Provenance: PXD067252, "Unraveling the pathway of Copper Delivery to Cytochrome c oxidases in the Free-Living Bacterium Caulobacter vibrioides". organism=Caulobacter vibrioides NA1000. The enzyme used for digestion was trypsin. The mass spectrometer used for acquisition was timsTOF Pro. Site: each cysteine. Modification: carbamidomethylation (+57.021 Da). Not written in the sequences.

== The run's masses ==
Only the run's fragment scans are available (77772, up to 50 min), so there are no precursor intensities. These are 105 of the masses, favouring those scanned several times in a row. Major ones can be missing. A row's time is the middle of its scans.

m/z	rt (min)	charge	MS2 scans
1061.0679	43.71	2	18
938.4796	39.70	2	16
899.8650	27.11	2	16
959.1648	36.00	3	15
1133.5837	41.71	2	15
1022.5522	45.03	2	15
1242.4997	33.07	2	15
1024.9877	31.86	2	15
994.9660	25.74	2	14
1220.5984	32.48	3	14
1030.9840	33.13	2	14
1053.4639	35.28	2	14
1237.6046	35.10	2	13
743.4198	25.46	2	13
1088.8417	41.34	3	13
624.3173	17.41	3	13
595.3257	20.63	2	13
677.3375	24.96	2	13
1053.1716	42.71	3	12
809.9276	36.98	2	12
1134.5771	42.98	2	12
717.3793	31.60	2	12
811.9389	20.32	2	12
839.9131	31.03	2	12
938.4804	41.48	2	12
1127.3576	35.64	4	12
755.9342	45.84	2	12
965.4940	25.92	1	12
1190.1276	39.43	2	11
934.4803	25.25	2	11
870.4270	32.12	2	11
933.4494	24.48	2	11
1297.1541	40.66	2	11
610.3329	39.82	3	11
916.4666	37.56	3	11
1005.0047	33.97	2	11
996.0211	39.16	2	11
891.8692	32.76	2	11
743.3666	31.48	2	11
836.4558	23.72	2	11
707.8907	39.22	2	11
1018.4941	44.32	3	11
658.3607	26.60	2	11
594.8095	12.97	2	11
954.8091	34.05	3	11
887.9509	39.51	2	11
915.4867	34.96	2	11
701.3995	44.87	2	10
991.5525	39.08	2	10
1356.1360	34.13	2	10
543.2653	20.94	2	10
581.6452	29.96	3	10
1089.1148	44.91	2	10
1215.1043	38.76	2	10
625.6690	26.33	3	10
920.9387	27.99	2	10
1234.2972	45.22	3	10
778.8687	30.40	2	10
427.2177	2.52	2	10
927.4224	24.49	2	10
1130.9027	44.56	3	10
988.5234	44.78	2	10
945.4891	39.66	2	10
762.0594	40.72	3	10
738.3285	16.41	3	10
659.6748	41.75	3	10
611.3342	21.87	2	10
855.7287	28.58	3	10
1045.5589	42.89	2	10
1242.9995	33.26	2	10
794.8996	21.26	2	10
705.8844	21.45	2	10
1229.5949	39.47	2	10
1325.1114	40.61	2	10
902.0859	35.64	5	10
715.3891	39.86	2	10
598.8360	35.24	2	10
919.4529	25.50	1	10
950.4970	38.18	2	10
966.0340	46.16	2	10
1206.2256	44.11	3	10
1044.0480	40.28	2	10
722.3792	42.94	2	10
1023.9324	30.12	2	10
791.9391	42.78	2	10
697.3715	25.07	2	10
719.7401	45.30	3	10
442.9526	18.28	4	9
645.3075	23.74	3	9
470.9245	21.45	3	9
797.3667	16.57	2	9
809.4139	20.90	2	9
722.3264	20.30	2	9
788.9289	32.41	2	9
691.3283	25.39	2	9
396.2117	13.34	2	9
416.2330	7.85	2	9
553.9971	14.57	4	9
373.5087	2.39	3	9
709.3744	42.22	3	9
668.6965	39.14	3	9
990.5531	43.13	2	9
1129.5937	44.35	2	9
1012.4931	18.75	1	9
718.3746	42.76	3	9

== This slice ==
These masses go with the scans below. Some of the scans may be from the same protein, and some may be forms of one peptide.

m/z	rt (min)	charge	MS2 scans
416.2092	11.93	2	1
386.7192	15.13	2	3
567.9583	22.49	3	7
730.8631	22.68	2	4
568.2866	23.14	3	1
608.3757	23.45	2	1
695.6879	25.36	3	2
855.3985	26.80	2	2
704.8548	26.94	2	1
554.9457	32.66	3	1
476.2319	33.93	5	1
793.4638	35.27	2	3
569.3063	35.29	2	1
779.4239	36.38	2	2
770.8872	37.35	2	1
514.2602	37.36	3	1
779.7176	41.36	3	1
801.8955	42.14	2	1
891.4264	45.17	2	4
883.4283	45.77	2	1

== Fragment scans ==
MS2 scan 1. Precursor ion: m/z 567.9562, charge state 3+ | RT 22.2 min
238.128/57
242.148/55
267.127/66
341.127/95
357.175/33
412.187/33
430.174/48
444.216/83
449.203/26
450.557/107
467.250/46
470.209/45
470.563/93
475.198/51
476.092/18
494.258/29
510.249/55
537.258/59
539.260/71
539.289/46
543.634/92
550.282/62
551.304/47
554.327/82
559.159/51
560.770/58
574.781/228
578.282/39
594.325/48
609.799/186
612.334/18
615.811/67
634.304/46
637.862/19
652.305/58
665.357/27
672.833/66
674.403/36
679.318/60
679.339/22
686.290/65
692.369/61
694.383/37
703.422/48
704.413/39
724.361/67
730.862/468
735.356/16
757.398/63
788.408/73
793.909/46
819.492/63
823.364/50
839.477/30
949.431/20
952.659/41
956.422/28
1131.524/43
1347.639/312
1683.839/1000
Putative IDs: {"QLLEAGAHFGHQTHR": 0.90}
From: Small ribosomal subunit protein uS2 (rpsB, B8GWS3)
Fragment ions:
  242.148 b2
  467.250 b4-NH3
  510.249 y8^2
  537.258 y9-NH3^2
  594.325 b6-H2O
  609.799 y11^2
  612.334 b6
  665.357 b7-H2O
  730.862 y13^2
  735.356 y6
  1347.639 y12

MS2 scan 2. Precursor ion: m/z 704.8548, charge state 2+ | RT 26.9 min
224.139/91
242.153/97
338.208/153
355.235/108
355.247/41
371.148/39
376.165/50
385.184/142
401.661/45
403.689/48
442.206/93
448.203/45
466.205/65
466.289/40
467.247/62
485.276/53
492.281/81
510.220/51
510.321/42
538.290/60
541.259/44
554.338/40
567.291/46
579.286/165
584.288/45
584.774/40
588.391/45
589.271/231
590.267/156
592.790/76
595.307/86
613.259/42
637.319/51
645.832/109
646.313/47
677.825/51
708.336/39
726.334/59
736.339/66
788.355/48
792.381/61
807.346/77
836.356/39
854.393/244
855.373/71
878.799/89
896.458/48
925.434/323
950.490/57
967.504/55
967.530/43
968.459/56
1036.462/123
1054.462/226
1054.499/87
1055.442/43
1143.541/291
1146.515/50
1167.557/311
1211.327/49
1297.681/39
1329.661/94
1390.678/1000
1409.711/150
Relative to scan 1, the neutral mass is about 293.15 Da lighter. The peaks in common include scan 1's b2. Moved by the same mass, divided by the ion's charge: scan 1's y6 to 442.206 (y4 here), y13^2 to 584.288 (y11^2 here).
Putative IDs: {"QLLEAGAHFGHQT": 0.99}
From: Small ribosomal subunit protein uS2 (rpsB, B8GWS3)
Fragment ions:
  224.139 b2-H2O
  242.153 b2
  338.208 b3-NH3
  355.235 b3
  385.184 y3
  442.206 y4
  467.247 b4-NH3
  538.290 b5-NH3
  584.288 y11^2
  589.271 y5
  595.307 b6-NH3
  726.334 y6
  854.393 y8
  925.434 y9
  967.504 b9
  1036.462 y10-H2O
  1054.462 y10
  1167.557 y11

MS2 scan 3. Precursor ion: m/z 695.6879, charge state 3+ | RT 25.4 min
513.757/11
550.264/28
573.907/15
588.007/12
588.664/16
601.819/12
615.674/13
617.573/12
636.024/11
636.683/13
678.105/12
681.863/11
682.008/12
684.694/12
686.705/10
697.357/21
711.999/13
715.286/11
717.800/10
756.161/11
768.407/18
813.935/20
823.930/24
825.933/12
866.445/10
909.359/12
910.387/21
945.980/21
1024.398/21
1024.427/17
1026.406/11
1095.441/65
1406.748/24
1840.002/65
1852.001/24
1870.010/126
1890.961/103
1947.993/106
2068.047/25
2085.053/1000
Putative IDs: {"HGQNLESTRPGVEIQTYR": 0.90}
From: Alpha-ketoglutaric semialdehyde dehydrogenase xylA (xylA, A0A0H3C801)
Fragment ions:
  550.264 b5
  768.407 y13^2
  823.930 b15^2
  945.980 y16^2
  1406.748 y12
  1890.961 y16
  1947.993 y17
  2085.053 precursor

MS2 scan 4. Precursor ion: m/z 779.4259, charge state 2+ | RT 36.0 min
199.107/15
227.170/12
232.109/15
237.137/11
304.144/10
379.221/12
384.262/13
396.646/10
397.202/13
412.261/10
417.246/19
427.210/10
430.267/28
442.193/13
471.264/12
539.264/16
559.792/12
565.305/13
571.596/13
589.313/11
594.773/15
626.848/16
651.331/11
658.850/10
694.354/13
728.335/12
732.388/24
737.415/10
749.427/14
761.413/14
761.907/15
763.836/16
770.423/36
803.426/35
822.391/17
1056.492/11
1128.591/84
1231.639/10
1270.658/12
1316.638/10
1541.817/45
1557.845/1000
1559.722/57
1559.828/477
Putative IDs: {"KISTPVEAVTDELR": 0.90}
From: Peptide deformylase (def, B8GYE3)
Fragment ions:
  412.261 b4-H2O
  417.246 y3
  430.267 b4
  732.388 y6
  737.415 b7-H2O
  770.423 precursor-H2O^2
  803.426 y7
  1128.591 y10
  1270.658 b12
  1557.845 precursor

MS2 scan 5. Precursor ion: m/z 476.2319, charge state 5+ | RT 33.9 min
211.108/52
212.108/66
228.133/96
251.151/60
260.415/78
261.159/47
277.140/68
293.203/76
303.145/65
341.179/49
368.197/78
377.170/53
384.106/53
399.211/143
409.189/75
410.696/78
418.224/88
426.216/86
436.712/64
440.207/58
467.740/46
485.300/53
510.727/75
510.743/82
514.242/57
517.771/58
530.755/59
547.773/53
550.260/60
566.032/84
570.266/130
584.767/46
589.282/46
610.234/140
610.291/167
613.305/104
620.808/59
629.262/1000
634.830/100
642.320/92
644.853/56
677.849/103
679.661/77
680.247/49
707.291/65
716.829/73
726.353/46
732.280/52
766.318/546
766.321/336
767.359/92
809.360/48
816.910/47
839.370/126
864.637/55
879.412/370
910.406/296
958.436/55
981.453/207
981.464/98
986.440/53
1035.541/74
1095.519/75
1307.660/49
Putative IDs: {"VQASYYRPGDFLTLHDDSHR": 0.90}
From: Prolyl 4-hydroxylase, alpha subunit (CCNA_02912, A0A0H3CBT9)
Fragment ions:
  211.108 b2-NH3
  228.133 b2
  368.197 b4-H2O
  399.211 y3
  440.207 y7^2
  514.242 y4
  570.266 int SYYR
  610.291 y15^3
  620.808 y10^2
  629.262 y5
  766.321 y6
  879.412 y7
  981.453 b17-NH3^2

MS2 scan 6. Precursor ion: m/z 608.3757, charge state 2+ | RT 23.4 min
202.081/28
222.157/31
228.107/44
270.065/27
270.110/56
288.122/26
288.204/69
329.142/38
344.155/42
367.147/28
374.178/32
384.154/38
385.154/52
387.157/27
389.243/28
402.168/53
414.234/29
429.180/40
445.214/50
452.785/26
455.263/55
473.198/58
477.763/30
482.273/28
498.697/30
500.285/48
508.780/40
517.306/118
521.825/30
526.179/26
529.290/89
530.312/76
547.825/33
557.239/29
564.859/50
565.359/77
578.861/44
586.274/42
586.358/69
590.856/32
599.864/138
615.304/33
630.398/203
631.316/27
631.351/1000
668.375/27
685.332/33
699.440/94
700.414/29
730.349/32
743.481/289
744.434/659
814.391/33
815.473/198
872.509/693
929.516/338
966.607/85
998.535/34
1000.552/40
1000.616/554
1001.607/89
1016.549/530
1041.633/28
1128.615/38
Putative IDs: {"SKKELLQLTR": 0.99}
From: Small ribosomal subunit protein uS2 (rpsB, B8GWS3)
Fragment ions:
  455.263 b4-H2O
  500.285 y4-NH3
  517.306 y4
  564.859 y9^2
  586.358 b5
  599.864 precursor-NH3^2
  630.398 y5
  699.440 b6
  743.481 y6
  872.509 y7
  1000.616 y8
  1041.633 b9
Further peaks fit a co-eluting peptide: AESGGAITNQLR [z=2] - b3 288.122, y2 288.204, b6 473.198, y5 631.351, y6 744.434, y7 815.473, y9 929.516, y10 1016.549

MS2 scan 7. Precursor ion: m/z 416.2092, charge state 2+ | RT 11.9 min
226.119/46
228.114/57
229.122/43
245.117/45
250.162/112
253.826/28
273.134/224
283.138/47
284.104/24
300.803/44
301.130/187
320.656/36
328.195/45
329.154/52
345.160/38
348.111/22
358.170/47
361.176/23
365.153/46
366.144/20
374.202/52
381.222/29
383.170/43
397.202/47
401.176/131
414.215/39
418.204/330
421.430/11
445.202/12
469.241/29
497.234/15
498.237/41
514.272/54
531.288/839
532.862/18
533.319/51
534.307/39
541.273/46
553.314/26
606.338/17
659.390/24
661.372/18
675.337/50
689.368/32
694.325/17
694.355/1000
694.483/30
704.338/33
Putative IDs: {"HYIGGER": 0.99}
From: Alpha-ketoglutaric semialdehyde dehydrogenase xylA (xylA, A0A0H3C801)
Fragment ions:
  273.134 a2
  301.130 b2
  329.154 b6^2
  401.176 y4-NH3
  414.215 b3
  418.204 y4
  531.288 y5
  694.355 y6

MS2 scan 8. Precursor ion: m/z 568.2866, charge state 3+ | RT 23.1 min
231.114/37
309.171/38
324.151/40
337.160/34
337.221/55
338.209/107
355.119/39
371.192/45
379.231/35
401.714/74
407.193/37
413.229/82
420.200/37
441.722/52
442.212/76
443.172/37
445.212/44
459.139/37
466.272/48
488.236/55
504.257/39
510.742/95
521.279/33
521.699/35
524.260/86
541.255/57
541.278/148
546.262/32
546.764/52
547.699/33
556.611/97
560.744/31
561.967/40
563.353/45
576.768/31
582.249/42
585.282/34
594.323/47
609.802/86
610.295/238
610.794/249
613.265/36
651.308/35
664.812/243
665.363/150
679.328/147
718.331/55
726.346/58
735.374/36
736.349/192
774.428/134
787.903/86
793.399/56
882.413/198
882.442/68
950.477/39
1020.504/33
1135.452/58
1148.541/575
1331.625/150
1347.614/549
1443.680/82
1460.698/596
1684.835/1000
Relative to scan 1, this peptide measures about 0.99 Da heavier. Shifted by that mass, divided by the ion's charge: that scan's y6 to 736.349, y8^2 to 510.742, y11^2 to 610.295.
Putative IDs: {"QLLEAGAHFGHQ(deam)THR": 0.80}
From: Small ribosomal subunit protein uS2 (rpsB, B8GWS3), if the peptide is right
Fragment ions:
  337.160 int AGAH
  337.221 b3-H2O
  338.209 b3-NH3
  371.192 int LEAG
  401.714 b8-H2O^2
  413.229 y3
  442.212 y7^2
  466.272 b4-H2O
  504.257 b10-NH3^2
  510.742 y8^2
  524.260 y4-H2O
  546.262 y9^2
  594.323 b6-H2O
  610.295 y11^2
  610.794 y11^2 M+1
  665.363 b7-H2O
  679.328 y5
  718.331 y6-H2O
  736.349 y6
  787.903 y14^2
  950.477 b9-NH3
  1148.541 y10
  1443.680 y13-H2O

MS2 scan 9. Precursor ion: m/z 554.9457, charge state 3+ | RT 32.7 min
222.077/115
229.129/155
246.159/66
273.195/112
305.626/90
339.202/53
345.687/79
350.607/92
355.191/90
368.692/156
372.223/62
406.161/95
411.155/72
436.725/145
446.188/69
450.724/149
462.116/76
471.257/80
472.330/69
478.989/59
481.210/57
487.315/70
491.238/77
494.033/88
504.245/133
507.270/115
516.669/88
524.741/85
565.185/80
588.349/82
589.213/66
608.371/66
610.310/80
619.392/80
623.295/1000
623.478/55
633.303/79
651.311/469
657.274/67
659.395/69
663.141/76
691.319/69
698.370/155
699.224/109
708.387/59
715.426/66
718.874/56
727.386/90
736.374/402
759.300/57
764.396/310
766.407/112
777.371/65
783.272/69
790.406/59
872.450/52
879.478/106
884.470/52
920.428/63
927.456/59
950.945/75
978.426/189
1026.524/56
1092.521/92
Putative IDs: {"VRHDDIYLFEEAR": 0.99}
From: Uncharacterized protein (CCNA_03199, A0A0H3CE77)
Fragment ions:
  229.129 y2-NH3
  246.159 y2
  368.692 b6^2
  406.161 int FEE
  481.210 int HDDI
  491.238 b4-NH3
  504.245 y4
  623.295 b5
  633.303 y5-H2O
  651.311 y5
  736.374 b6
  764.396 y6
  927.456 y7

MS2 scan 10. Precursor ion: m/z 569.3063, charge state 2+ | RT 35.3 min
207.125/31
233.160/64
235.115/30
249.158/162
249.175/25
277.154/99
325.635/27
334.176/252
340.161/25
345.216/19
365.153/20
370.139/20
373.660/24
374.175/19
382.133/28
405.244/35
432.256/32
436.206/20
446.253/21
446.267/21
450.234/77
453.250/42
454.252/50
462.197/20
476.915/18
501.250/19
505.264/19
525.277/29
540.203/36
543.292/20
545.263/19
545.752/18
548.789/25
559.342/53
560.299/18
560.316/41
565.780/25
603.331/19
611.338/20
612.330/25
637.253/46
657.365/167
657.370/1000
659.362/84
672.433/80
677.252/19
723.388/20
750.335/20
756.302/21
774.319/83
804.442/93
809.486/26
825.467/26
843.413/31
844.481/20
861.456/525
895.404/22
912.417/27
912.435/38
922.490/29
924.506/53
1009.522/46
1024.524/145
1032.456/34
Putative IDs: {"LYGFPQSGLR": 0.99}
From: UDP-N-acetylglucosamine 4-epimerase (CCNA_02463, A0A0H3CC61)
Fragment ions:
  249.158 a2
  277.154 b2
  334.176 b3
  432.256 y4
  543.292 y5-NH3
  560.299 precursor-H2O^2
  560.316 y5
  657.370 y6
  804.442 y7
  861.456 y8
  1024.524 y9

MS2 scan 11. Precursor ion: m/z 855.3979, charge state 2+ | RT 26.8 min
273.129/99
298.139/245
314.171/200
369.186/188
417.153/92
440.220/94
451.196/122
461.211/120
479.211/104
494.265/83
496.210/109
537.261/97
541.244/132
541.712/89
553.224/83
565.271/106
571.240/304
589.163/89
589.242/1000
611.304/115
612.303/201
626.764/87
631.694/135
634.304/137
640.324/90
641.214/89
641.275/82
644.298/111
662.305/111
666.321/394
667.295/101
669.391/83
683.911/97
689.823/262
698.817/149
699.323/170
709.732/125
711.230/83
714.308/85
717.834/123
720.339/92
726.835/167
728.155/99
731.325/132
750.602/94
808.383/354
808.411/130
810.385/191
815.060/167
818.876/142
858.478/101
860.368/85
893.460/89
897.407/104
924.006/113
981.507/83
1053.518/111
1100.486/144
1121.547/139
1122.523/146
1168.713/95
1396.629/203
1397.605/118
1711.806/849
Putative IDs: {"ELAPEAPAAEAAPESAEG": 0.90}
From: Small ribosomal subunit protein uS2 (rpsB, B8GWS3)
Fragment ions:
  298.139 int APE
  314.171 b3
  571.240 y6-H2O
  589.242 y6
  611.304 b6
  731.325 y8
  860.368 y9
  1121.547 b12
  1396.629 y15

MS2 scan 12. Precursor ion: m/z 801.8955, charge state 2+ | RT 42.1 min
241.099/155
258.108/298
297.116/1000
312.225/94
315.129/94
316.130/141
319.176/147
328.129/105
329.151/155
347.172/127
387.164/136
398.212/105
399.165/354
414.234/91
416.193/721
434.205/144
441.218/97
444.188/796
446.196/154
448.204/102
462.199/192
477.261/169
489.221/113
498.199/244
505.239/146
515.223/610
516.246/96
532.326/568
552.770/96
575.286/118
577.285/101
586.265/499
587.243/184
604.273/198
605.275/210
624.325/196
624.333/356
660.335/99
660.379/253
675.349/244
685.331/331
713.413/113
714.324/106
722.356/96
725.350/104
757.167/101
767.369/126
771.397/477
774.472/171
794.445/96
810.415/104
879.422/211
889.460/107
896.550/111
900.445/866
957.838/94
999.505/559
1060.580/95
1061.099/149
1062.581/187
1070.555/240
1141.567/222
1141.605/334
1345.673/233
Putative IDs: {"EQGFAAVEFFTQTK": 0.99}
From: Alpha-ketoglutaric semialdehyde dehydrogenase xylA (xylA, A0A0H3C801)
Fragment ions:
  258.108 b2
  297.116 b3-H2O
  315.129 b3
  347.172 int GFAA
  434.205 a4
  444.188 b4-H2O
  462.199 b4
  477.261 y4
  515.223 b5-H2O
  586.265 b6-H2O
  587.243 b6-NH3
  604.273 b6
  624.333 y5
  685.331 b7-H2O
  771.397 y6
  900.445 y7
  999.505 y8
  1070.555 y9
  1141.605 y10
  1345.673 y12

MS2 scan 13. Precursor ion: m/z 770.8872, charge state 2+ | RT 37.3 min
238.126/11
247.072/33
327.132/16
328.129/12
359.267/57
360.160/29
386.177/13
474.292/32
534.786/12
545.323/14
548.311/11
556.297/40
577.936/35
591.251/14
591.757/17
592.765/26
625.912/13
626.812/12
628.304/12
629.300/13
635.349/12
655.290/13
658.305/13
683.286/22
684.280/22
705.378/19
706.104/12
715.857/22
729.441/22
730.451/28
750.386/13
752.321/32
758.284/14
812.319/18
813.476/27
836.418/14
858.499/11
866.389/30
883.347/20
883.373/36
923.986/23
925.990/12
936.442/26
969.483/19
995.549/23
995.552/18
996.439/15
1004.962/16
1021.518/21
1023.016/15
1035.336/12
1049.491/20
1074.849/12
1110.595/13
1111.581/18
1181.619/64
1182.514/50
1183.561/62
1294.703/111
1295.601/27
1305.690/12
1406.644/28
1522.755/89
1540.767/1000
Putative IDs: {"MDIADHEALADLVK": 0.99}
From: UDP-N-acetylglucosamine 4-epimerase (CCNA_02463, A0A0H3CC61)
Fragment ions:
  247.072 b2
  359.267 y3
  360.160 b3
  474.292 y4
  545.323 y5
  591.757 b11^2
  655.290 a6
  683.286 b6
  705.378 y13^2
  729.441 y7
  812.319 b7
  858.499 y8
  883.373 b8
  995.552 y9
  996.439 b9
  1049.491 b10-H2O
  1110.595 y10
  1181.619 y11
  1182.514 b11
  1294.703 y12
  1295.601 b12
  1540.767 precursor

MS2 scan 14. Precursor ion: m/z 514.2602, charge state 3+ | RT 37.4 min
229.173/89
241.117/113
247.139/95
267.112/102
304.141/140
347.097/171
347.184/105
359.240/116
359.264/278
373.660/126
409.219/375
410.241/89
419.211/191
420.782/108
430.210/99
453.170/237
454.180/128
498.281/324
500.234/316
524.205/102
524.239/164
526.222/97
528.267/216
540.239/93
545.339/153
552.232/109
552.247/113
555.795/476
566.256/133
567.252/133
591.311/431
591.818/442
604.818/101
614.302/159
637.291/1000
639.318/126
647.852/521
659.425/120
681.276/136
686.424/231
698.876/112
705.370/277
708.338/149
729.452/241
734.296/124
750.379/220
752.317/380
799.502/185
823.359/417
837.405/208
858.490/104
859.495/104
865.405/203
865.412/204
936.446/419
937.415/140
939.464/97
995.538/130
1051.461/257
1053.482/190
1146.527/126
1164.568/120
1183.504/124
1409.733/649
Same neutral mass as scan 13, in a different charge state and at about the same time. The peaks in common include scan 13's y3, y7, y8, y9 and y13^2.
Putative IDs: {"MDIADHEALADLVK": 0.99}
From: UDP-N-acetylglucosamine 4-epimerase (CCNA_02463, A0A0H3CC61)
Fragment ions:
  359.264 y3
  453.170 int ADHE
  498.281 y9^2
  545.339 y5
  555.795 y10^2
  591.311 y11^2
  591.818 y11^2 M+1
  647.852 y12^2
  705.370 y13^2
  729.452 y7
  858.490 y8
  859.495 y8 M+1
  995.538 y9
  1409.733 y13

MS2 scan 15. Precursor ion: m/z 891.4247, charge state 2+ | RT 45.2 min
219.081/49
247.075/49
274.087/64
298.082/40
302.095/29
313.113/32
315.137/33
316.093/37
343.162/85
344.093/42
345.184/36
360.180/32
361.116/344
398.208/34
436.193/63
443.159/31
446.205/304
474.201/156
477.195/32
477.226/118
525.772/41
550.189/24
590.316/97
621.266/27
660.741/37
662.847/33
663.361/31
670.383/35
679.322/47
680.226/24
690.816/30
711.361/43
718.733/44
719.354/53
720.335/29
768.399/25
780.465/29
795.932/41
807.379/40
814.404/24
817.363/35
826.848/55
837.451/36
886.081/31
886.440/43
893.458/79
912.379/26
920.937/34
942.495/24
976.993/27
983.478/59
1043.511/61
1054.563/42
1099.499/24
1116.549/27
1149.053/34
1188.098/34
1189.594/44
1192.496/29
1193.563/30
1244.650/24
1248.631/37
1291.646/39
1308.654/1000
Putative IDs: {"DMGGIPDIM(ox)FVIDTNK": 0.90}
From: Small ribosomal subunit protein uS2 (rpsB, B8GWS3)
Fragment ions:
  219.081 a2
  247.075 b2
  345.184 y3-NH3
  361.116 b4
  446.205 a5
  474.201 b5
  477.226 y4
  590.316 y5
  711.361 y12^2
  768.399 y14^2
  983.478 y8
  1244.650 y11-CH4SO
  1291.646 y11-NH3
  1308.654 y11

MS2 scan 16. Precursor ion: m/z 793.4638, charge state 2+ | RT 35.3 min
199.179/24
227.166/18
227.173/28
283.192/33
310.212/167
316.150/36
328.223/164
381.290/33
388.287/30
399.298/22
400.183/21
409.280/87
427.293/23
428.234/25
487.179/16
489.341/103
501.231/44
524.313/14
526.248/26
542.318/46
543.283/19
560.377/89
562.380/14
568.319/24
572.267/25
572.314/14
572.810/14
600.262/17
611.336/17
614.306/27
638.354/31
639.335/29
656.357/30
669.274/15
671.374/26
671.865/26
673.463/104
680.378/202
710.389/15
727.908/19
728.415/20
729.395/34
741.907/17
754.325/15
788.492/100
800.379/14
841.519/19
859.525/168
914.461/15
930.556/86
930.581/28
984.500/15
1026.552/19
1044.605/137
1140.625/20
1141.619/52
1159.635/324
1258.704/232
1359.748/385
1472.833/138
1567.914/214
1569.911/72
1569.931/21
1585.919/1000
Putative IDs: {"ILTVDNAADLATLKK": 0.99}
From: Peptide deformylase (def, B8GYE3)
Fragment ions:
  199.179 a2
  227.173 b2
  310.212 b3-H2O
  316.150 int TVD
  328.223 b3
  388.287 y3
  399.298 a4
  400.183 int VDNA
  409.280 b4-H2O
  427.293 b4
  489.341 y4
  524.313 b5-H2O
  542.318 b5
  560.377 y5
  638.354 b6-H2O
  639.335 b6-NH3
  656.357 b6
  671.374 y13-H2O^2
  671.865 y13-NH3^2
  673.463 y6
  680.378 y13^2
  727.908 y14-H2O^2
  728.415 y14-NH3^2
  788.492 y7
  841.519 y8-H2O
  859.525 y8
  930.556 y9
  1026.552 b10
  1044.605 y10
  1141.619 y11-H2O
  1159.635 y11
  1258.704 y12
  1359.748 y13
  1472.833 y14
  1585.919 precursor

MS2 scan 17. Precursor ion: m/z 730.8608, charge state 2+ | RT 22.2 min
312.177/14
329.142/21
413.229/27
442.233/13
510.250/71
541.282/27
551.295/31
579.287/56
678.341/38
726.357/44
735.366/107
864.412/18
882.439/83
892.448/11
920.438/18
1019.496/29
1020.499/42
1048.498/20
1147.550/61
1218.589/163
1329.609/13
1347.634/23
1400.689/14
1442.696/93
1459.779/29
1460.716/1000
Relative to scan 1, the neutral mass is about 241.14 Da lighter. Shared peaks include scan 1's y6, y8^2 and y12.
Putative IDs: {"LEAGAHFGHQTHR": 0.99}
From: Small ribosomal subunit protein uS2 (rpsB, B8GWS3)
Fragment ions:
  312.177 y2
  413.229 y3
  442.233 b5
  510.250 y8^2
  541.282 y4
  551.295 a6
  579.287 b6
  678.341 y5
  726.357 b7
  735.366 y6
  864.412 y7-H2O
  882.439 y7
  892.448 a9
  920.438 b9
  1019.496 y8
  1020.499 a10
  1048.498 b10
  1147.550 y10
  1218.589 y11
  1329.609 y12-H2O
  1347.634 y12
  1460.716 precursor

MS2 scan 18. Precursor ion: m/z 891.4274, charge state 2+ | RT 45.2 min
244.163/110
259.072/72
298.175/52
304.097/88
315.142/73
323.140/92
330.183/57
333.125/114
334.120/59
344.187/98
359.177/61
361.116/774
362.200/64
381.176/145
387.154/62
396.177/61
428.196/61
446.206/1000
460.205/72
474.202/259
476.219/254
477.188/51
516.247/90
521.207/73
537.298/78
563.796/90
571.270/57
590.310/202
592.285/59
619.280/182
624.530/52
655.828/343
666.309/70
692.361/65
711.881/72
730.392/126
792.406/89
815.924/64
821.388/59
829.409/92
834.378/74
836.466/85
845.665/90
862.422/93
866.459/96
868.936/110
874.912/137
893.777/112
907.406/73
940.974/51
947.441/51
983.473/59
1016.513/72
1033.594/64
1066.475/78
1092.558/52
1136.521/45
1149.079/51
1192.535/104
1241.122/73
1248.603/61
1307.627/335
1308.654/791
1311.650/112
The same precursor as scan 15 and at about the same time. Recurring here: scan 15's b4, b5, y5, y8 and y11.
Putative IDs: {"DMGGIPDIM(ox)FVIDTNK": 0.90}
From: Small ribosomal subunit protein uS2 (rpsB, B8GWS3)
Fragment ions:
  304.097 b3
  333.125 a4
  344.187 y3-H2O
  361.116 b4
  362.200 y3
  446.206 a5
  460.205 y4-NH3
  474.202 b5
  590.310 y5
  836.466 y7
  983.473 y8
  1192.535 b11
  1308.654 y11

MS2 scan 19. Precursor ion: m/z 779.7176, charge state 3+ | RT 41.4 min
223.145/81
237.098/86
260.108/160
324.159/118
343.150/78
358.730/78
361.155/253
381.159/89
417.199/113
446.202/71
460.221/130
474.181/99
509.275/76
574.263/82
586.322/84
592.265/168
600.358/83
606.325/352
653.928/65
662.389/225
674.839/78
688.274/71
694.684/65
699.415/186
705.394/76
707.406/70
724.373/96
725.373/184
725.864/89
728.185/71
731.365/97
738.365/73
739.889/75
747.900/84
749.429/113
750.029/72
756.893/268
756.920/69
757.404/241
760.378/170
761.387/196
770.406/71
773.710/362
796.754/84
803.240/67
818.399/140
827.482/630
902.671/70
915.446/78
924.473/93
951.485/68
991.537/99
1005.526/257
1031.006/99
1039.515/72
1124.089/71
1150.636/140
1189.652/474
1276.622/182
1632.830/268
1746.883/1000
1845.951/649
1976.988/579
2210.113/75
Putative IDs: {"AGMTMVNLATAGVDYHVPFGGTK": 0.99}
From: Alpha-ketoglutaric semialdehyde dehydrogenase xylA (xylA, A0A0H3C801)
Fragment ions:
  260.108 b3
  343.150 b4-H2O
  361.155 b4
  460.221 int PFGGT
  474.181 b5-H2O
  509.275 y5
  606.325 y6
  688.274 b7-NH3
  705.394 y7
  760.378 y15^2
  773.710 precursor-H2O^3
  818.399 b8
  1005.526 y9
  1031.006 y20-NH3^2
  1039.515 y20^2
  1276.622 y12
  1632.830 y16
  1746.883 y17
  1845.951 y18
  1976.988 y19
Further peaks fit a co-eluting peptide: KPGAVFVQPPEPTEISPFSALK [z=3] - y6 662.389, b7 699.415, b8 827.482, y11 1189.652

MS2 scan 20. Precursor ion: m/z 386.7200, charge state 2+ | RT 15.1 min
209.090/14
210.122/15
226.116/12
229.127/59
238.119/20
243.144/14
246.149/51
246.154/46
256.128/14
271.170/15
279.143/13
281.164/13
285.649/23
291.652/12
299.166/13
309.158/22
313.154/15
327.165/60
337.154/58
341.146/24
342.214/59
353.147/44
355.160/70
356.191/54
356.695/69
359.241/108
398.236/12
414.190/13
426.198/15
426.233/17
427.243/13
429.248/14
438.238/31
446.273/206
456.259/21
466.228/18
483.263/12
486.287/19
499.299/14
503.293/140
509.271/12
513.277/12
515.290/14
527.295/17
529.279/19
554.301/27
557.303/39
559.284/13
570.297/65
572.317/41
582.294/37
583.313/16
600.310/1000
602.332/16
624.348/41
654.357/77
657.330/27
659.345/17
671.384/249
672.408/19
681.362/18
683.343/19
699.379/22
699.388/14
Putative IDs: {"TVS(-h2o)GSIAR": 0.90}
From: Small ribosomal subunit protein uS2 (rpsB, B8GWS3)
Fragment ions:
  229.127 y2-NH3
  243.144 y5-H2O^2
  246.154 y2
  309.158 b4-H2O
  327.165 b4
  342.214 y3-NH3
  359.241 y3
  429.248 y4-NH3
  446.273 y4
  503.293 y5
  509.271 b6-H2O
  554.301 y6-H2O
  572.317 y6
  654.357 y7-NH3
  671.384 y7

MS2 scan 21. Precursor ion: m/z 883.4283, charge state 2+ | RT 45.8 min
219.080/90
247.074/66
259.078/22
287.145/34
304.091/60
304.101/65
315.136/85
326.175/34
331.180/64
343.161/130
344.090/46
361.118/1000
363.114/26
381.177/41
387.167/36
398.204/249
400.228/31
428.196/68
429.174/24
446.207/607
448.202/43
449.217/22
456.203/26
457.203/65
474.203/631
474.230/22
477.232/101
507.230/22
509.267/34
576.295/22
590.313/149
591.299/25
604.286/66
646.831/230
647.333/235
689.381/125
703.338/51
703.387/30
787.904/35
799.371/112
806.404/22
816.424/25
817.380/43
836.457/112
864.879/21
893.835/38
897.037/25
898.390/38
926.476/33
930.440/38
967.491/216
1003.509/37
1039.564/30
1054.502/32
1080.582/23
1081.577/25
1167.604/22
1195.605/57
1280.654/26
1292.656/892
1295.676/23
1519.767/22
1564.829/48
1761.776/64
Relative to scan 15, this peptide measures about 15.99 Da lighter. Shared peaks include scan 15's b2, b4, b5, y4 and y5. Moved by the same mass: that scan's y8 to 967.491, y11 to 1292.656.
Putative IDs: {"DMGGIPDIMFVIDTNK": 0.99}
From: Small ribosomal subunit protein uS2 (rpsB, B8GWS3)
Fragment ions:
  219.080 a2
  247.074 b2
  304.101 b3
  361.118 b4
  446.207 a5
  474.203 b5
  477.232 y4
  507.230 int DIMF
  590.313 y5
  646.831 y11^2
  647.333 y11^2 M+1
  689.381 y6
  703.387 y12^2
  799.371 b8
  836.457 y7
  967.491 y8
  1080.582 y9
  1081.577 y9 M+1
  1195.605 y10
  1292.656 y11
  1519.767 y14

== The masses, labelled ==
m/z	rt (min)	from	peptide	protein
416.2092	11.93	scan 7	HYIGGER	xylA
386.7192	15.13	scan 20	TVS(-h2o)GSIAR	rpsB
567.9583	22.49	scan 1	QLLEAGAHFGHQTHR	rpsB
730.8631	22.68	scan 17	LEAGAHFGHQTHR	rpsB
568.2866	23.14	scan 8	QLLEAGAHFGHQ(deam)THR (uncertain)	rpsB, if the peptide is right
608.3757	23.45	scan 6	SKKELLQLTR	rpsB
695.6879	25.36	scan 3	HGQNLESTRPGVEIQTYR	xylA
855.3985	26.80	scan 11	ELAPEAPAAEAAPESAEG	rpsB
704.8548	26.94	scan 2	QLLEAGAHFGHQT	rpsB
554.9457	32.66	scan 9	VRHDDIYLFEEAR	Uncharacterized protein (A0A0H3CE77)
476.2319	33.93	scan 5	VQASYYRPGDFLTLHDDSHR	Prolyl 4-hydroxylase, alpha subunit (A0A0H3CBT9)
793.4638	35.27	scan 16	ILTVDNAADLATLKK	def
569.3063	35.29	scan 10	LYGFPQSGLR	UDP-N-acetylglucosamine 4-epimerase (A0A0H3CC61)
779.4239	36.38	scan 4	KISTPVEAVTDELR	def
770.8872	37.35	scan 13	MDIADHEALADLVK	UDP-N-acetylglucosamine 4-epimerase (A0A0H3CC61)
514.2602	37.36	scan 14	MDIADHEALADLVK	UDP-N-acetylglucosamine 4-epimerase (A0A0H3CC61)
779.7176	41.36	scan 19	AGMTMVNLATAGVDYHVPFGGTK	xylA
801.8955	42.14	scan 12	EQGFAAVEFFTQTK	xylA
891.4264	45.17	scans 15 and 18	DMGGIPDIM(ox)FVIDTNK	rpsB
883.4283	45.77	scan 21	DMGGIPDIMFVIDTNK	rpsB

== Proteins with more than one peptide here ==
- Scans 1, 2, 6, 11, 15, 17, 18, 20 and 21: 7 peptides of Small ribosomal subunit protein uS2 (rpsB, B8GWS3). These scans cover residues 10-24, 108-115, 131-140, 154-169 and 251-268 of its 268 residues. Scan 8 may belong here too.
- Scans 3, 7, 12 and 19: 4 peptides of Alpha-ketoglutaric semialdehyde dehydrogenase xylA (xylA, A0A0H3C801). These scans cover residues 7-13, 120-137, 429-451 and 459-472 of its 478 residues.
- Scans 4 and 16: 2 peptides of Peptide deformylase (def, B8GYE3). These scans cover residues 6-33 of its 173 residues.
- Scans 10, 13 and 14: 2 peptides of UDP-N-acetylglucosamine 4-epimerase (CCNA_02463, A0A0H3CC61). These scans cover residues 63-76 and 174-183 of its 324 residues.